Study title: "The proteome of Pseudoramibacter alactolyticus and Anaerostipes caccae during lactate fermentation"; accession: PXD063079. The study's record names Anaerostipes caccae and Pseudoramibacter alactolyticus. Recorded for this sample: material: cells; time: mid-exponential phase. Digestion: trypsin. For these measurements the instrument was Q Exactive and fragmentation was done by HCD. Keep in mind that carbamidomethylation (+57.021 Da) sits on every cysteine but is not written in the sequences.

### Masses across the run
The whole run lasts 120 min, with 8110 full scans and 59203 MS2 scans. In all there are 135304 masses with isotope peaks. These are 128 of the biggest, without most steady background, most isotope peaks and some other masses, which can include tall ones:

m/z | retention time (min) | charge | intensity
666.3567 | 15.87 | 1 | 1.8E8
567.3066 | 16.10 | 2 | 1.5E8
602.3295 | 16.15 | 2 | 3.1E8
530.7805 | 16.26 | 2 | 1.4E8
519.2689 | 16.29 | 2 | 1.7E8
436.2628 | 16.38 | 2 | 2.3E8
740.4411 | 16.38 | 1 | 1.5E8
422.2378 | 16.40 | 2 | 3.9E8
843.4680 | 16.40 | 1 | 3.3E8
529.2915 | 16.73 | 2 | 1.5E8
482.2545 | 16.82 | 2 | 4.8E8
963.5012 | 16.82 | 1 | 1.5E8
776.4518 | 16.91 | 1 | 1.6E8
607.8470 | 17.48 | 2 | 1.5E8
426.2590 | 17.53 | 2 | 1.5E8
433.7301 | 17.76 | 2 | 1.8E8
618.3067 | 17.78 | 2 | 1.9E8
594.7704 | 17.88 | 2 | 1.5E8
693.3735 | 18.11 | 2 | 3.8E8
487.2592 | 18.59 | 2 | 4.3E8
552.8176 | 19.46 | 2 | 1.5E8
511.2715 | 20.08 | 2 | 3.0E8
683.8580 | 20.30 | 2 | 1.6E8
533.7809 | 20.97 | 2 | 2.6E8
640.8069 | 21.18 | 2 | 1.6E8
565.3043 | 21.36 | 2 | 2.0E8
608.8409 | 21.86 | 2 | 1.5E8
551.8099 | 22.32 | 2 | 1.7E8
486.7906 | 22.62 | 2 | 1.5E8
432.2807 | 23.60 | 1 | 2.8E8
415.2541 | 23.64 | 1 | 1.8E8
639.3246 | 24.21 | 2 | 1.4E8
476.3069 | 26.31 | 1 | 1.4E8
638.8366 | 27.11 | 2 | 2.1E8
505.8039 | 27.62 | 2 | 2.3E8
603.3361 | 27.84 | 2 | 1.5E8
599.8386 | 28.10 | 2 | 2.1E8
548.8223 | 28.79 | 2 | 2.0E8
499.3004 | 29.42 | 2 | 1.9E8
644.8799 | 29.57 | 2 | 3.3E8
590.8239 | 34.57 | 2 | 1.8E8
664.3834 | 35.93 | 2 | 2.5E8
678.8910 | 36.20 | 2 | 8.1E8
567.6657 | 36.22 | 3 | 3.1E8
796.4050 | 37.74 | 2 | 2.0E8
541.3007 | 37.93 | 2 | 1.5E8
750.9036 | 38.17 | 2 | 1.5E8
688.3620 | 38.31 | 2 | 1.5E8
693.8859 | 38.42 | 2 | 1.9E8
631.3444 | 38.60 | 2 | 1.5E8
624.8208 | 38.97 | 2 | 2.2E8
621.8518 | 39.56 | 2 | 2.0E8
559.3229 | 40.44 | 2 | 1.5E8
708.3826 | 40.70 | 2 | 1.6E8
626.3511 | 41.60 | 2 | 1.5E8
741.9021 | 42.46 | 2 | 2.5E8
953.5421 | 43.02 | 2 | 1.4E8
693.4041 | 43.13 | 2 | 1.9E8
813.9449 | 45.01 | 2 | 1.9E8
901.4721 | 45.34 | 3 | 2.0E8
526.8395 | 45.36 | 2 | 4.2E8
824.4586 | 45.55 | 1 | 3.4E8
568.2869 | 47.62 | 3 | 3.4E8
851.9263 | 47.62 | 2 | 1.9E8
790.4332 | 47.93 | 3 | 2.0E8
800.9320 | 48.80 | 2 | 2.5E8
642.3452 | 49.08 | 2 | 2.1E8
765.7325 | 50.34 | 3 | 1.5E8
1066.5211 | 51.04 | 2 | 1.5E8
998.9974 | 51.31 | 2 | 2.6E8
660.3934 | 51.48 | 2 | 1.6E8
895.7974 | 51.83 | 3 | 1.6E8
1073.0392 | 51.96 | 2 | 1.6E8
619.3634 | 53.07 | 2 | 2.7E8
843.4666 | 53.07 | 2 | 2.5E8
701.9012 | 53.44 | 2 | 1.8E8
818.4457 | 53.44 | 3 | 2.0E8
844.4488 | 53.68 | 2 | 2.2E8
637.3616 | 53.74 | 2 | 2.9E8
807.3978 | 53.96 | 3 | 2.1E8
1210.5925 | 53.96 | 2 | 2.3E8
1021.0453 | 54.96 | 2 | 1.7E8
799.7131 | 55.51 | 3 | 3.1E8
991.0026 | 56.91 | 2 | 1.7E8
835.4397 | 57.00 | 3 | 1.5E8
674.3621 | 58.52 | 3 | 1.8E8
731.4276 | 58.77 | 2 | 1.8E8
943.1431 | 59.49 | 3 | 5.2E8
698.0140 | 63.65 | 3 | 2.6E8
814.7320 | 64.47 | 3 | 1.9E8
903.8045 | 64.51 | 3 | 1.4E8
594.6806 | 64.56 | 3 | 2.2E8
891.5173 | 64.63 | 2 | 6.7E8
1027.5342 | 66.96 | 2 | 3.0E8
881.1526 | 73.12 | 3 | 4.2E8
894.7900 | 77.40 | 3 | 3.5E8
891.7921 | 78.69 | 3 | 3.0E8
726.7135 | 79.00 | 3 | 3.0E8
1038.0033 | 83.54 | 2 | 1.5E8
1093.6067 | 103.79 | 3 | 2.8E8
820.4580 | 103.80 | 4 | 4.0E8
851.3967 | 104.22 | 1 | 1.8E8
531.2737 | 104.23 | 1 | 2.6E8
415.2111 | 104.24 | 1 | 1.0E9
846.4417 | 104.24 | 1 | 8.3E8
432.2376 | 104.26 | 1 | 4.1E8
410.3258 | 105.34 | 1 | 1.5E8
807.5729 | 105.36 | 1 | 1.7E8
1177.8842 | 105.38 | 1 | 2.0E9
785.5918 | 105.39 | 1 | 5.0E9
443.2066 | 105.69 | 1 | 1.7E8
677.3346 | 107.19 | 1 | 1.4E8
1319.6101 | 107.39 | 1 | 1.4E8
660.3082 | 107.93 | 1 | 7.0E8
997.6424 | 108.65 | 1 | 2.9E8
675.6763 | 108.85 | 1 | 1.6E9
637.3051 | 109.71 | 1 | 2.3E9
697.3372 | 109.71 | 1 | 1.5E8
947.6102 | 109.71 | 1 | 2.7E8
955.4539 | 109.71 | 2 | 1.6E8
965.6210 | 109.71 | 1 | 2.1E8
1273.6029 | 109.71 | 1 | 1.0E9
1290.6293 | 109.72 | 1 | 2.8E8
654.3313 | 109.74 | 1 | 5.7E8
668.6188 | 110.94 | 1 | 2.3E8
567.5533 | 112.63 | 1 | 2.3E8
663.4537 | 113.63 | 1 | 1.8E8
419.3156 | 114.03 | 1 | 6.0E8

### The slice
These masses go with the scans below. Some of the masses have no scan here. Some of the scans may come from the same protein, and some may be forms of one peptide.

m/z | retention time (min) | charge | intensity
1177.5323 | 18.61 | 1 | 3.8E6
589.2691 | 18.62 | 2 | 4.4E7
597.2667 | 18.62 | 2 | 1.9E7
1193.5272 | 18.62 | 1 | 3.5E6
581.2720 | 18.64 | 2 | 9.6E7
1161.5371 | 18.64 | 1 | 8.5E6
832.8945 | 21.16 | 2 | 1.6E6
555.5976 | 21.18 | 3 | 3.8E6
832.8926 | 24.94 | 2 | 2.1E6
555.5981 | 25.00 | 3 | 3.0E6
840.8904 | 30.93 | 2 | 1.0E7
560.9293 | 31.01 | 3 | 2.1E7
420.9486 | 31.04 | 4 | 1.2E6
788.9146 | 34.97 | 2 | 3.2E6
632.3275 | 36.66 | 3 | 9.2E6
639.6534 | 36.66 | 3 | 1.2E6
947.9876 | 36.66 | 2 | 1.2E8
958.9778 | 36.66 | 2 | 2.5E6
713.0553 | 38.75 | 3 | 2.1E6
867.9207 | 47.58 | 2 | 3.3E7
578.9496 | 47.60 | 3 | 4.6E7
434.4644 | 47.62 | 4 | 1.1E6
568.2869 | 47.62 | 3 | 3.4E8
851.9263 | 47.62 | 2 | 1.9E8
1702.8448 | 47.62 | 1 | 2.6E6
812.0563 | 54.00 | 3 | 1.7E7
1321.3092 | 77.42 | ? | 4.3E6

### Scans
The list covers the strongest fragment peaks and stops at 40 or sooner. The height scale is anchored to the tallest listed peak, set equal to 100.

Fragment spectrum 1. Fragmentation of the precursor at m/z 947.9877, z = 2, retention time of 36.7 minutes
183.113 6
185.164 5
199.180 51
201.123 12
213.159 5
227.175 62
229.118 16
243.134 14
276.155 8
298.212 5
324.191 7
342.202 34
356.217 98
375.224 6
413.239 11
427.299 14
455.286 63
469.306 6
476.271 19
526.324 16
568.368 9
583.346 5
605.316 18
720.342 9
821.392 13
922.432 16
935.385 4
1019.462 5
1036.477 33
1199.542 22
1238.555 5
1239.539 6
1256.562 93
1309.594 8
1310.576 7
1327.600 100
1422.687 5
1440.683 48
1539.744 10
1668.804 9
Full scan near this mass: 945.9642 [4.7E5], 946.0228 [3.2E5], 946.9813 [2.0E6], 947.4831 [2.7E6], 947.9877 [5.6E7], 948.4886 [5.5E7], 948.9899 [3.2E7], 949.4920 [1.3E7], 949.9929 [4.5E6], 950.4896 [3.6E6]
Fragment annotation: 276.16 y2, 375.22 y3, 476.27 y4, 605.32 y5, 720.34 y6, 821.39 y7, 922.43 y8, 1036.48 y9, 1199.54 y10, 1256.56 y11, 1327.60 y12, 1440.68 y13, 1539.74 y14, 1668.80 y15, 227.18 b2, 356.22 b3, 455.29 b4, 568.37 b5, 1238.56 y11-18, 1239.54 y11-17, 1309.59 y12-18, 1310.58 y12-17, 199.18 a2, 183.11 internal TV-18, 185.16 internal VI-28, 201.12 internal TV, 213.16 internal VI, 229.12 internal EV, 243.13 internal IE, 324.19 internal IEV-18, 342.20 internal IEV, 413.24 internal EVIA
Sequence: LIEVIAGYNTTDETVEK (very high, 99%)

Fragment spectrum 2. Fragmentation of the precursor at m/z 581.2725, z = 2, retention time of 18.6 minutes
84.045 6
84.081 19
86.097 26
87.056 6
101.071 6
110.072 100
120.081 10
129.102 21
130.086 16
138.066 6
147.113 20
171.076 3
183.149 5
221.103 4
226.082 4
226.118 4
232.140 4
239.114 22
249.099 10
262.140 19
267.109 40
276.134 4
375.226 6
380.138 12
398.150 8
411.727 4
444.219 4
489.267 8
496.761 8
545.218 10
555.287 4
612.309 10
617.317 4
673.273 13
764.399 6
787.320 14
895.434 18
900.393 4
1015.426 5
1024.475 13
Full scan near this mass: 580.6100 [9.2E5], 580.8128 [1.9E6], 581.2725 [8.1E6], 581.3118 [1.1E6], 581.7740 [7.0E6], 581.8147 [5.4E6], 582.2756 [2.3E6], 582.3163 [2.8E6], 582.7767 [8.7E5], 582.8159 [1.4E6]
Fragment annotation: 147.11 y1, 262.14 y2, 375.23 y3, 489.27 y4, 764.40 y6, 895.43 y7, 1024.48 y8, 267.11 b2, 398.15 b3, 545.22 b4, 673.27 b5, 787.32 b6, 900.39 b7, 1015.43 b8, 129.10 y1-18, 130.09 y1-17, 249.10 b2-18, 380.14 b3-18, 239.11 a2, 276.13 internal FQ, 84.05 Imm-E-18, 84.08 Imm-K-17, 86.10 Imm-L/I, 87.06 Imm-N, 101.07 Imm-Q, 110.07 Imm-H, 120.08 Imm-F
Sequence: HEMFQNLDK (very high, 99%)

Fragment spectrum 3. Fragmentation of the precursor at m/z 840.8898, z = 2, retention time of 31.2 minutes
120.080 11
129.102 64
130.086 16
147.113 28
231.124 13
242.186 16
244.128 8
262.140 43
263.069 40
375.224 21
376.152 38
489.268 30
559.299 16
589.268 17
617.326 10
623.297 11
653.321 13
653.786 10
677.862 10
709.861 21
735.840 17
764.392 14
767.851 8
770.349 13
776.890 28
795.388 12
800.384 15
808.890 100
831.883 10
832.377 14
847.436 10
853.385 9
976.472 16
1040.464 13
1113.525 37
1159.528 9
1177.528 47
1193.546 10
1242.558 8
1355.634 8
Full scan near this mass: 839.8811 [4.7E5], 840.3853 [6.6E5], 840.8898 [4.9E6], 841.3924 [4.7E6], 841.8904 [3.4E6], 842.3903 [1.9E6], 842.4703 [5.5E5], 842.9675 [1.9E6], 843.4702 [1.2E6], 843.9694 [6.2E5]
Relative to scan 2, this peptide measures about 519.23 Da heavier. The peaks in common include that scan's y1, y2, y3, y4 and y6.
Fragment annotation: 147.11 y1, 262.14 y2, 375.22 y3, 489.27 y4, 617.33 y5, 764.39 y6, 1040.46 y8, 1177.53 y9, 589.27 y9^2, 653.32 y10^2, 709.86 y11^2, 263.07 b2, 376.15 b3, 770.35 b6, 653.79 b10^2, 129.10 y1-18, 130.09 y1-17, 244.13 y2-18, 847.44 y7-64, 976.47 y8-64, 1113.53 y9-64, 1159.53 y9-18, 677.86 y11-64^2, 623.30 b5-18, 853.39 b7-64, 1242.56 b10-64, 1355.63 b11-64, 808.89 parent-64^2, 831.88 parent-18^2, 832.38 parent-17^2, 242.19 internal LK, 120.08 Imm-F
Sequence: M(ox)DLKHEM(ox)FQNLDK (very high, 99%)

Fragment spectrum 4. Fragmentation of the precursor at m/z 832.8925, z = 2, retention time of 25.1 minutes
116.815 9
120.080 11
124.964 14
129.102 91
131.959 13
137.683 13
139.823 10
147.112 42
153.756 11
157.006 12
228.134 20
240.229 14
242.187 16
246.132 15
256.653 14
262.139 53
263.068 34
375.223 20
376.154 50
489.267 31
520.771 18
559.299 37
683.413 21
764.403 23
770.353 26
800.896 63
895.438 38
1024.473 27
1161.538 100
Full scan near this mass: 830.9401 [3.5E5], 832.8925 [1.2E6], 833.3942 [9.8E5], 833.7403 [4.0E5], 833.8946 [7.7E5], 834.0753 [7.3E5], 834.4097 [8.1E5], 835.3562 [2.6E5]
Against scan 3, this peptide measures about 15.99 Da lighter. Shared peaks include scan 3's b2, b3, b6, y1, y2, y3, y4 and y6. Shifted by that mass: that scan's y8 to 1024.47, y9 to 1161.54.
Fragment annotation: 147.11 y1, 262.14 y2, 375.22 y3, 489.27 y4, 764.40 y6, 895.44 y7, 1024.47 y8, 1161.54 y9, 263.07 b2, 376.15 b3, 770.35 b6, 129.10 y1-18, 800.90 parent-64^2, 228.13 internal NL, 242.19 internal LK, 120.08 Imm-F
Sequence: M(ox)DLKHEMFQNLDK (very high, 99%)

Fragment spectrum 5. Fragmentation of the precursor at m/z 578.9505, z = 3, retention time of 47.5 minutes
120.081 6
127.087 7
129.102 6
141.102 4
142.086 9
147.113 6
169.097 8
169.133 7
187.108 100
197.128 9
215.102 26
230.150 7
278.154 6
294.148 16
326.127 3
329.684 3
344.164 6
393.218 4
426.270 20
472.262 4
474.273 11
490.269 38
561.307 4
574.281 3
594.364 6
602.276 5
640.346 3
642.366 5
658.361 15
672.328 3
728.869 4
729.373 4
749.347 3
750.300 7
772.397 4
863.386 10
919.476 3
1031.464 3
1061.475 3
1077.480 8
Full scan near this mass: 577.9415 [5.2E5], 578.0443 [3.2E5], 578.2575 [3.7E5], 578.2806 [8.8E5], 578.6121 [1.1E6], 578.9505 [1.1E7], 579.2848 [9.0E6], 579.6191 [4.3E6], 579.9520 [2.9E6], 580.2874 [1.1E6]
Fragment annotation: 147.11 y1, 294.15 y2, 393.22 y3, 490.27 y4, 561.31 y5, 658.36 y6, 329.68 y6^2, 772.40 y7, 919.48 y8, 215.10 b2, 1077.48 b9, 129.10 y1-18, 230.15 y2-64, 426.27 y4-64, 472.26 y4-18, 594.36 y6-64, 187.11 a2, 141.10 internal PA-28, 169.10 internal PA, 169.13 internal PV-28, 197.13 internal PV, 344.16 internal PVM(ox), 120.08 Imm-F
Sequence: DVIGM(ox)HFFNPAPVM(ox)K (very high, 99%)

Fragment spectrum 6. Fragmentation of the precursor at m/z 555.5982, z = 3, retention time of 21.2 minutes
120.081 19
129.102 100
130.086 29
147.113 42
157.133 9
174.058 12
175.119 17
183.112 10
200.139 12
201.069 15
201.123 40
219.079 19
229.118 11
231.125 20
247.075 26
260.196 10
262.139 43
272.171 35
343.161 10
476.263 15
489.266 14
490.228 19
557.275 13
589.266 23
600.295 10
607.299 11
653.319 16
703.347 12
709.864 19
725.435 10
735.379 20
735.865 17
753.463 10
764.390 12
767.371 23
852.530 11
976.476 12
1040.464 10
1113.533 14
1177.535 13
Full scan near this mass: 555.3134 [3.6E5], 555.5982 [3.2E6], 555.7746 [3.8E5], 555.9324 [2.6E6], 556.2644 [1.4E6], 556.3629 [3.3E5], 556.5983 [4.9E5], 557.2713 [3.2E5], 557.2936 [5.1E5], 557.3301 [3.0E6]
Same neutral mass as scan 4, in a different charge state, but 4 min earlier. A modification may sit on another residue here, which would move the fragments between the two sites. Recurring here: scan 4's y1, y2, y4 and y6.
Fragment annotation: 147.11 y1, 262.14 y2, 489.27 y4, 764.39 y6, 1040.46 y8, 1177.54 y9, 589.27 y9^2, 653.32 y10^2, 709.86 y11^2, 767.37 y12^2, 247.08 b2, 129.10 y1-18, 130.09 y1-17, 600.30 y5-17, 976.48 y8-64, 1113.53 y9-64, 607.30 b5-18, 219.08 a2, 201.12 internal DL-28, 229.12 internal DL, 343.16 internal NLD, 120.08 Imm-F
Sequence: MDLKHEM(ox)FQNLDK (very high, 99%)

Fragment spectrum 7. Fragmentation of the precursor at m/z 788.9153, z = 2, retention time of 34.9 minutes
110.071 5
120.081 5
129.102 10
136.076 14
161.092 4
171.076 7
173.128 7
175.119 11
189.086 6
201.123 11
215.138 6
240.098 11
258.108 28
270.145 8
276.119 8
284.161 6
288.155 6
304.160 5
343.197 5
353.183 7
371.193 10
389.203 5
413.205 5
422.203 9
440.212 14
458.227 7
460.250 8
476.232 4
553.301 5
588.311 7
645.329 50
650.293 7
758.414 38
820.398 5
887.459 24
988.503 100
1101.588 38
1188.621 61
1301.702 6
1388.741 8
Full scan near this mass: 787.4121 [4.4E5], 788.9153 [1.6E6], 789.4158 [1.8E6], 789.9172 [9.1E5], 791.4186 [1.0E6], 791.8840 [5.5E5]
Fragment annotation: 175.12 y1, 304.16 y2, 460.25 y4, 588.31 y5, 645.33 y6, 758.41 y7, 887.46 y8, 988.50 y9, 1101.59 y10, 1188.62 y11, 1301.70 y12, 1388.74 y13, 189.09 b2, 276.12 b3, 389.20 b4, 476.23 b5, 171.08 b2-18, 258.11 b3-18, 371.19 b4-18, 458.23 b5-18, 161.09 a2, 173.13 internal SL-28, 201.12 internal SL, 215.14 internal IT, 270.15 internal SSL-18, 288.16 internal SSL
Sequence: TSSLSITEIGQGVER (very high, 99%)

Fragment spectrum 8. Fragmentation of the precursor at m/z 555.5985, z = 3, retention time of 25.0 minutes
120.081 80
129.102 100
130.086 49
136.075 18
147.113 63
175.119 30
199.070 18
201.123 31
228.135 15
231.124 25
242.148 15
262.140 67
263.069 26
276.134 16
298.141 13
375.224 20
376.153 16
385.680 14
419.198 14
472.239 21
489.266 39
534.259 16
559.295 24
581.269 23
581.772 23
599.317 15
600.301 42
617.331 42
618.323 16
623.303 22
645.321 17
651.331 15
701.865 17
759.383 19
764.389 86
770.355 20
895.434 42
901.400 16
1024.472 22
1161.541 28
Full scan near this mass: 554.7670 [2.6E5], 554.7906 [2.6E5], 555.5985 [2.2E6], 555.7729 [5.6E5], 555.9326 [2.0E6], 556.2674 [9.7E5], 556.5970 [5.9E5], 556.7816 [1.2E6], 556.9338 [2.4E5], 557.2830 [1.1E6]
Same precursor as scan 6, but 4 min later. A modification may sit on another residue here, which would move the fragments between the two sites. Recurring here: that scan's y1, y2, y4 and y6.
Fragment annotation: 147.11 y1, 262.14 y2, 375.22 y3, 489.27 y4, 617.33 y5, 764.39 y6, 895.43 y7, 1024.47 y8, 1161.54 y9, 581.27 y9^2, 645.32 y10^2, 701.87 y11^2, 759.38 y12^2, 263.07 b2, 376.15 b3, 770.36 b6, 385.68 b6^2, 901.40 b7, 129.10 y1-18, 130.09 y1-17, 472.24 y4-17, 599.32 y5-18, 600.30 y5-17, 199.07 b2-64, 623.30 b5-18, 228.14 internal NL, 276.13 internal FQ, 120.08 Imm-F, 581.77 y9^2 13C
Sequence: M(ox)DLKHEMFQNLDK (very high, 99%)

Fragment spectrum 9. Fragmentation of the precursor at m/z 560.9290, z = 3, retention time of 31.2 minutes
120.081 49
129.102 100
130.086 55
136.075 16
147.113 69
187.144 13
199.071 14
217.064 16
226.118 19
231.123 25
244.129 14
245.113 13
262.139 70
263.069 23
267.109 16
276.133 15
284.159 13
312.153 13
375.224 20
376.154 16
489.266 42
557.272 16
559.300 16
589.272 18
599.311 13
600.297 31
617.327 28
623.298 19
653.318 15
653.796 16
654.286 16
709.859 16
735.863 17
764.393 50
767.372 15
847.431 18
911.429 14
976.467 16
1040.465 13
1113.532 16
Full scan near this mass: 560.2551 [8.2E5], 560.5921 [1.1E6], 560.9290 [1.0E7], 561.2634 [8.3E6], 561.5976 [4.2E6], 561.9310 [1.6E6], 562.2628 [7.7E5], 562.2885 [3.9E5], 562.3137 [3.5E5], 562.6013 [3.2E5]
The same neutral mass as scan 3, at another charge and at about the same time. Shared peaks include scan 3's y3, y4, y5, y6, y8, y9^2, y10^2 and y11^2.
Fragment annotation: 147.11 y1, 262.14 y2, 375.22 y3, 489.27 y4, 617.33 y5, 764.39 y6, 911.43 y7, 1040.47 y8, 589.27 y9^2, 653.32 y10^2, 709.86 y11^2, 767.37 y12^2, 263.07 b2, 376.15 b3, 129.10 y1-18, 130.09 y1-17, 244.13 y2-18, 245.11 y2-17, 599.31 y5-18, 600.30 y5-17, 847.43 y7-64, 976.47 y8-64, 1113.53 y9-64, 557.27 y9-64^2, 199.07 b2-64, 623.30 b5-18, 312.15 b5-18^2, 267.11 internal HE, 276.13 internal FQ, 120.08 Imm-F
Sequence: M(ox)DLKHEM(ox)FQNLDK (very high, 99%)

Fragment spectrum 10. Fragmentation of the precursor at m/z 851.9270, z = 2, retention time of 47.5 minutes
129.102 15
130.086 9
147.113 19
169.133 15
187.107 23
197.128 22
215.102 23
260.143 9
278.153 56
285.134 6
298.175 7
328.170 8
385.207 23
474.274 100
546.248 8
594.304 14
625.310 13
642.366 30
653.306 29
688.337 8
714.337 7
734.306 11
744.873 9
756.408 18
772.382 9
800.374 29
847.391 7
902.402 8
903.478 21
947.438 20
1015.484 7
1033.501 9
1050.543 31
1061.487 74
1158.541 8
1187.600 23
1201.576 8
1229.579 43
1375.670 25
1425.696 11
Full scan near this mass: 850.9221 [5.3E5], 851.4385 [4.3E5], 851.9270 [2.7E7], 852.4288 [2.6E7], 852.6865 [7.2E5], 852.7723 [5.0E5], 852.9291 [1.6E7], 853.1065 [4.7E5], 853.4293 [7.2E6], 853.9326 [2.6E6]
Fragment annotation: 147.11 y1, 278.15 y2, 474.27 y4, 642.37 y6, 756.41 y7, 903.48 y8, 1050.54 y9, 1187.60 y10, 594.30 y10^2, 1375.67 y12, 688.34 y12^2, 744.87 y13^2, 215.10 b2, 385.21 b4, 653.31 b6, 800.37 b7, 947.44 b8, 1061.49 b9, 1158.54 b10, 1229.58 b11, 1425.70 b13, 129.10 y1-18, 130.09 y1-17, 260.14 y2-18, 187.11 a2, 625.31 a6, 772.38 a7, 1201.58 a11, 169.13 internal PV-28, 197.13 internal PV, 285.13 internal HF, 328.17 internal PVM, 546.25 internal HFFN
Sequence: DVIGMHFFNPAPVMK (very high, 99%)

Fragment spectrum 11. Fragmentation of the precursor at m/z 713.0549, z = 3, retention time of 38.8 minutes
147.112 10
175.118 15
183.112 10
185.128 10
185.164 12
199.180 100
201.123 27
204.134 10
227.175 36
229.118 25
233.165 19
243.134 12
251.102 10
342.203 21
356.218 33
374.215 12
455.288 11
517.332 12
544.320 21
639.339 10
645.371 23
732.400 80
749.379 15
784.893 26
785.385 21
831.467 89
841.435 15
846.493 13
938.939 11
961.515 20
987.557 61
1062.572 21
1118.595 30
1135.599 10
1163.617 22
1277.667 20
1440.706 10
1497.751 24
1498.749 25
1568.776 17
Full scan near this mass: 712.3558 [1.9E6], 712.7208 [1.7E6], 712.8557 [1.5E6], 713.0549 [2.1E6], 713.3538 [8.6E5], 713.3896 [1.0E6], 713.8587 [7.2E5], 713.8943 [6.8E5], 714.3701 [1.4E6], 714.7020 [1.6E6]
Fragment annotation: 147.11 y1, 517.33 y4, 846.49 y7, 961.52 y8, 1062.57 y9, 1163.62 y10, 1277.67 y11, 639.34 y11^2, 1440.71 y12, 1497.75 y13, 749.38 y13^2, 1568.78 y14, 784.89 y14^2, 841.44 y15^2, 227.18 b2, 356.22 b3, 455.29 b4, 199.18 a2, 183.11 internal TV-18, 185.13 internal IA, 201.12 internal TV, 229.12 internal EV, 243.13 internal IE, 342.20 internal IEV, 1498.75 y13 13C
Sequence: LIEVIAGYNTTDETVEKIK at M+1 (very high, 99%)

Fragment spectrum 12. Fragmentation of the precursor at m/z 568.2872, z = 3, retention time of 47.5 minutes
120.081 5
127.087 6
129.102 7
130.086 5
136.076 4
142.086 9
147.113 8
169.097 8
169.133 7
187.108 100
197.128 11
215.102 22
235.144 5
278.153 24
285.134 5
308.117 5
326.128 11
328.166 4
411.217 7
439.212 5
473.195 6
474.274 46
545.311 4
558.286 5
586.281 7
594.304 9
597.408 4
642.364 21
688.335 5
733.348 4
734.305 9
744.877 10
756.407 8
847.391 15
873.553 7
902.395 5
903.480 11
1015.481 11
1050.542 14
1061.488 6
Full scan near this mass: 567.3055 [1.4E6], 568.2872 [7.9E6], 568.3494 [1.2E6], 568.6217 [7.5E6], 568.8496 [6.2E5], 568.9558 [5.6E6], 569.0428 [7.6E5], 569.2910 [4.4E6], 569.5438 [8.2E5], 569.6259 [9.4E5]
Same neutral mass as scan 10, in a different charge state and at about the same time. The peaks in common include scan 10's y4, y6, y7, y8, y9, y10^2, y12^2 and y13^2.
Fragment annotation: 147.11 y1, 278.15 y2, 474.27 y4, 545.31 y5, 642.36 y6, 756.41 y7, 903.48 y8, 1050.54 y9, 594.30 y10^2, 688.34 y12^2, 744.88 y13^2, 215.10 b2, 1061.49 b9, 129.10 y1-18, 130.09 y1-17, 187.11 a2, 169.10 internal PA, 169.13 internal PV-28, 197.13 internal PV, 285.13 internal HF, 326.13 internal GMH, 328.17 internal PVM, 439.21 internal IGMH, 473.20 internal GMHF, 120.08 Imm-F
Sequence: DVIGMHFFNPAPVMK (very high, 99%)

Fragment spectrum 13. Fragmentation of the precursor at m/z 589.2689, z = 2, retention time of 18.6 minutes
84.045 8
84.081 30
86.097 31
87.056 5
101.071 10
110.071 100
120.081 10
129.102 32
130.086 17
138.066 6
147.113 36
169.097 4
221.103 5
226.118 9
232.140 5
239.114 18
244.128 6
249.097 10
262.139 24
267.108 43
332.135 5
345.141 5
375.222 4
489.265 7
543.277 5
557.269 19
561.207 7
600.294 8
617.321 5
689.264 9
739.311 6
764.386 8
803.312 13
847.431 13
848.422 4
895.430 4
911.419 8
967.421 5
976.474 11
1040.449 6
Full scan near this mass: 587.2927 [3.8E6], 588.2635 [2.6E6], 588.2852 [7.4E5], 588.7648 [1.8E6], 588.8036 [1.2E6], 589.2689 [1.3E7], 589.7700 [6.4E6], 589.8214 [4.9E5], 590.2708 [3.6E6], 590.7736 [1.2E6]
Relative to scan 2, this peptide measures about 15.99 Da heavier. The peaks in common include that scan's b2, y1, y2, y3, y4 and y6. Shifted by that mass: that scan's b4 to 561.21, b5 to 689.26, b6 to 803.31, y7 to 911.42.
Fragment annotation: 147.11 y1, 262.14 y2, 375.22 y3, 489.27 y4, 617.32 y5, 764.39 y6, 911.42 y7, 267.11 b2, 561.21 b4, 689.26 b5, 345.14 b5^2, 803.31 b6, 129.10 y1-18, 130.09 y1-17, 244.13 y2-18, 600.29 y5-17, 847.43 y7-64, 976.47 y8-64, 249.10 b2-18, 739.31 b6-64, 967.42 b8-64, 239.11 a2, 557.27 parent-64^2, 84.05 Imm-E-18, 84.08 Imm-K-17, 86.10 Imm-L/I, 87.06 Imm-N, 101.07 Imm-Q, 110.07 Imm-H, 120.08 Imm-F
Sequence: HEM(ox)FQNLDK (very high, 99%)

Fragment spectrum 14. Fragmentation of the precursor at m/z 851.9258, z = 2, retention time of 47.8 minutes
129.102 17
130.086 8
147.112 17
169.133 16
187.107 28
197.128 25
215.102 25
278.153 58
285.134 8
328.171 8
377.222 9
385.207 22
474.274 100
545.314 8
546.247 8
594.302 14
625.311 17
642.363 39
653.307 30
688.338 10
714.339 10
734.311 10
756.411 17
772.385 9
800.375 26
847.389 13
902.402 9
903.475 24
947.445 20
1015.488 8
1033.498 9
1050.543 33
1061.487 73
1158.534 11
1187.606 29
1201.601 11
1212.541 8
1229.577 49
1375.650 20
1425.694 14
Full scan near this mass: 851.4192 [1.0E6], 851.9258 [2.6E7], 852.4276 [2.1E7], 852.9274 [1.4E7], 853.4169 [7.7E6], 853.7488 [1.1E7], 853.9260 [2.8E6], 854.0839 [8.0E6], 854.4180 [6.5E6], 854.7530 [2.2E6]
Same precursor as scan 10 and at about the same time. Shared peaks include scan 10's y6, y7, y8, y9, y10, y10^2, y12 and y12^2.
Fragment annotation: 147.11 y1, 278.15 y2, 377.22 y3, 474.27 y4, 545.31 y5, 642.36 y6, 756.41 y7, 903.48 y8, 1050.54 y9, 1187.61 y10, 594.30 y10^2, 1375.65 y12, 688.34 y12^2, 215.10 b2, 385.21 b4, 653.31 b6, 800.38 b7, 947.45 b8, 1061.49 b9, 1158.53 b10, 1229.58 b11, 1425.69 b13, 129.10 y1-18, 130.09 y1-17, 1212.54 b11-17, 187.11 a2, 625.31 a6, 772.39 a7, 1033.50 a9, 169.13 internal PV-28, 197.13 internal PV, 285.13 internal HF, 328.17 internal PVM, 546.25 internal HFFN
Sequence: DVIGMHFFNPAPVMK (very high, 99%)

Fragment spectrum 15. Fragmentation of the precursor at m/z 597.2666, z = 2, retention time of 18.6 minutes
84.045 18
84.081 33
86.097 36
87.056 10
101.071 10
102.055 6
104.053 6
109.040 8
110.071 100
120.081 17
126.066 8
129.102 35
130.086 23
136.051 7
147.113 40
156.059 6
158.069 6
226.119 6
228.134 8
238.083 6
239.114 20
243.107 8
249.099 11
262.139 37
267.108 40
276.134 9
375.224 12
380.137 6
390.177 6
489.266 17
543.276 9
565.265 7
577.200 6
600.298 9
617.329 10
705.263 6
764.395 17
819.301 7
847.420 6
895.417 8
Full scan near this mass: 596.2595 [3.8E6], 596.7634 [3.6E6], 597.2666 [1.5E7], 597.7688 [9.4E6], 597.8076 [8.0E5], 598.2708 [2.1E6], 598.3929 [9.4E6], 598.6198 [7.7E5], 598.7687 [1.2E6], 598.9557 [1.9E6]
Compared with scan 2, this peptide measures about 31.99 Da heavier. Recurring here: scan 2's b2, y1, y2, y3, y4 and y6. Moved by the same mass: scan 2's b4 to 577.20, b5 to 705.26, b6 to 819.30.
Fragment annotation: 147.11 y1, 262.14 y2, 375.22 y3, 489.27 y4, 617.33 y5, 764.40 y6, 267.11 b2, 577.20 b4, 705.26 b5, 819.30 b6, 129.10 y1-18, 130.09 y1-17, 600.30 y5-17, 249.10 b2-18, 239.11 a2, 228.13 internal NL, 243.11 internal QN, 276.13 internal FQ, 390.18 internal FQN, 84.05 Imm-E-18, 84.08 Imm-K-17, 86.10 Imm-L/I, 87.06 Imm-N, 101.07 Imm-Q, 102.06 Imm-E, 104.05 Imm-M, 110.07 Imm-H, 120.08 Imm-F
Sequence: HEM(diox)FQNLDK (high, 90%)

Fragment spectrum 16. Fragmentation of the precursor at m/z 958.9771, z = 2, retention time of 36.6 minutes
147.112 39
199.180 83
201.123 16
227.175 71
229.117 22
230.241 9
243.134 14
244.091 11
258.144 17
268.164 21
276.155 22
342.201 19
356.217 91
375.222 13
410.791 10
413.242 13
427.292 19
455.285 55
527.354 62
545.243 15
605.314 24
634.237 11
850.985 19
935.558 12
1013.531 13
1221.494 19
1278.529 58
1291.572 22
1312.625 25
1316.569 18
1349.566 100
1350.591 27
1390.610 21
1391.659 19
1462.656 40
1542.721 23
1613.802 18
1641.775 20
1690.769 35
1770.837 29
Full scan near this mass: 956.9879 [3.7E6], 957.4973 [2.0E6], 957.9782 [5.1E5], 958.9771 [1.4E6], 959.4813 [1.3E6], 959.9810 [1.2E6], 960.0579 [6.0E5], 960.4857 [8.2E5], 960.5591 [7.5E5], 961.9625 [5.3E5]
Relative to scan 1, the neutral mass is about 21.98 Da heavier. Recurring here: scan 1's b2, b3, b4, y2, y3 and y5. Moved by the same mass: that scan's y11 to 1278.53, y12 to 1349.57, y13 to 1462.66, y15 to 1690.77.
Fragment annotation: 147.11 y1, 276.16 y2, 375.22 y3, 605.31 y5, 1278.53 y11, 1349.57 y12, 1462.66 y13, 1690.77 y15, 227.18 b2, 356.22 b3, 455.29 b4, 1312.63 b12, 1542.72 b14, 1641.78 b15, 1770.84 b16, 258.14 y2-18, 199.18 a2, 427.29 a4, 1613.80 a15, 201.12 internal TV, 229.12 internal EV, 243.13 internal IE, 342.20 internal IEV
Sequence: LIEVIAGYNTTDETVEK, carrying a sodium ion in place of a proton (+21.982 Da) at an undetermined site (high, 90%)

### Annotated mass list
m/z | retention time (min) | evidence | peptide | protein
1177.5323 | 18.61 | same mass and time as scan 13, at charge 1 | HEM(ox)FQNLDK | 3-hydroxybutyryl-CoA dehydrogenase (E6MHW0)
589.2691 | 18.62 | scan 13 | HEM(ox)FQNLDK | 3-hydroxybutyryl-CoA dehydrogenase (E6MHW0)
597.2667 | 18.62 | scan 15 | HEM(diox)FQNLDK | 3-hydroxybutyryl-CoA dehydrogenase (E6MHW0)
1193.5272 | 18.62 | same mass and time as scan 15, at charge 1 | HEM(diox)FQNLDK | 3-hydroxybutyryl-CoA dehydrogenase (E6MHW0)
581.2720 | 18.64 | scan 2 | HEMFQNLDK | 3-hydroxybutyryl-CoA dehydrogenase (E6MHW0)
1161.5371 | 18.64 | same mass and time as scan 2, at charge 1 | HEMFQNLDK | 3-hydroxybutyryl-CoA dehydrogenase (E6MHW0)
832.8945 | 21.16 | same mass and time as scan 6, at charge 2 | MDLKHEM(ox)FQNLDK | 3-hydroxybutyryl-CoA dehydrogenase (E6MHW0)
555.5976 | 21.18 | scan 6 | MDLKHEM(ox)FQNLDK | 3-hydroxybutyryl-CoA dehydrogenase (E6MHW0)
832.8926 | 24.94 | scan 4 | M(ox)DLKHEMFQNLDK | 3-hydroxybutyryl-CoA dehydrogenase (E6MHW0)
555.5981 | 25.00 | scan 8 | M(ox)DLKHEMFQNLDK | 3-hydroxybutyryl-CoA dehydrogenase (E6MHW0)
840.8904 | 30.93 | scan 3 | M(ox)DLKHEM(ox)FQNLDK | 3-hydroxybutyryl-CoA dehydrogenase (E6MHW0)
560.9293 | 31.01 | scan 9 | M(ox)DLKHEM(ox)FQNLDK | 3-hydroxybutyryl-CoA dehydrogenase (E6MHW0)
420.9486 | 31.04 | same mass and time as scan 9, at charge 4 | M(ox)DLKHEM(ox)FQNLDK | 3-hydroxybutyryl-CoA dehydrogenase (E6MHW0)
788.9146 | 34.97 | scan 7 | TSSLSITEIGQGVER | 3-hydroxybutyryl-CoA dehydrogenase (E6MHW0)
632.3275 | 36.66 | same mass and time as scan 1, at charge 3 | LIEVIAGYNTTDETVEK | 3-hydroxybutyryl-CoA dehydrogenase (E6MHW0)
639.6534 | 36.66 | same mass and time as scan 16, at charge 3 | LIEVIAGYNTTDETVEK with a sodium ion in place of a proton (+21.982 Da); the site is not settled | 3-hydroxybutyryl-CoA dehydrogenase (E6MHW0)
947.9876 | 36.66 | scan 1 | LIEVIAGYNTTDETVEK | 3-hydroxybutyryl-CoA dehydrogenase (E6MHW0)
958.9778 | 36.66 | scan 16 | LIEVIAGYNTTDETVEK + a sodium ion in place of a proton (+21.982 Da) (site open) | 3-hydroxybutyryl-CoA dehydrogenase (E6MHW0)
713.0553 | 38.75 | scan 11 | LIEVIAGYNTTDETVEKIK at M+1 | 3-hydroxybutyryl-CoA dehydrogenase (E6MHW0)
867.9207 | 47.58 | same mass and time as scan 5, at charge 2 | DVIGM(ox)HFFNPAPVM(ox)K | 3-hydroxybutyryl-CoA dehydrogenase (E6MHW0)
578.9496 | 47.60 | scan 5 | DVIGM(ox)HFFNPAPVM(ox)K | 3-hydroxybutyryl-CoA dehydrogenase (E6MHW0)
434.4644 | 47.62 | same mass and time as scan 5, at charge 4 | DVIGM(ox)HFFNPAPVM(ox)K | 3-hydroxybutyryl-CoA dehydrogenase (E6MHW0)
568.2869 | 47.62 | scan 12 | DVIGMHFFNPAPVMK | 3-hydroxybutyryl-CoA dehydrogenase (E6MHW0)
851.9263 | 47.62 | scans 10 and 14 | DVIGMHFFNPAPVMK | 3-hydroxybutyryl-CoA dehydrogenase (E6MHW0)
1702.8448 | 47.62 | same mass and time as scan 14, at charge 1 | DVIGMHFFNPAPVMK | 3-hydroxybutyryl-CoA dehydrogenase (E6MHW0)
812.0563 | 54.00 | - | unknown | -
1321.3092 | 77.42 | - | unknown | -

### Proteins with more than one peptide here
- Scans 1, 2, 3, 4, 5, 6, 7, 8, 9, 10, 11, 12, 13, 14, 15 and 16: 6 peptides of 3-hydroxybutyryl-CoA dehydrogenase (HMP0721_1665, E6MHW0). These scans cover residues 93-105 and 117-165 of its 281 residues.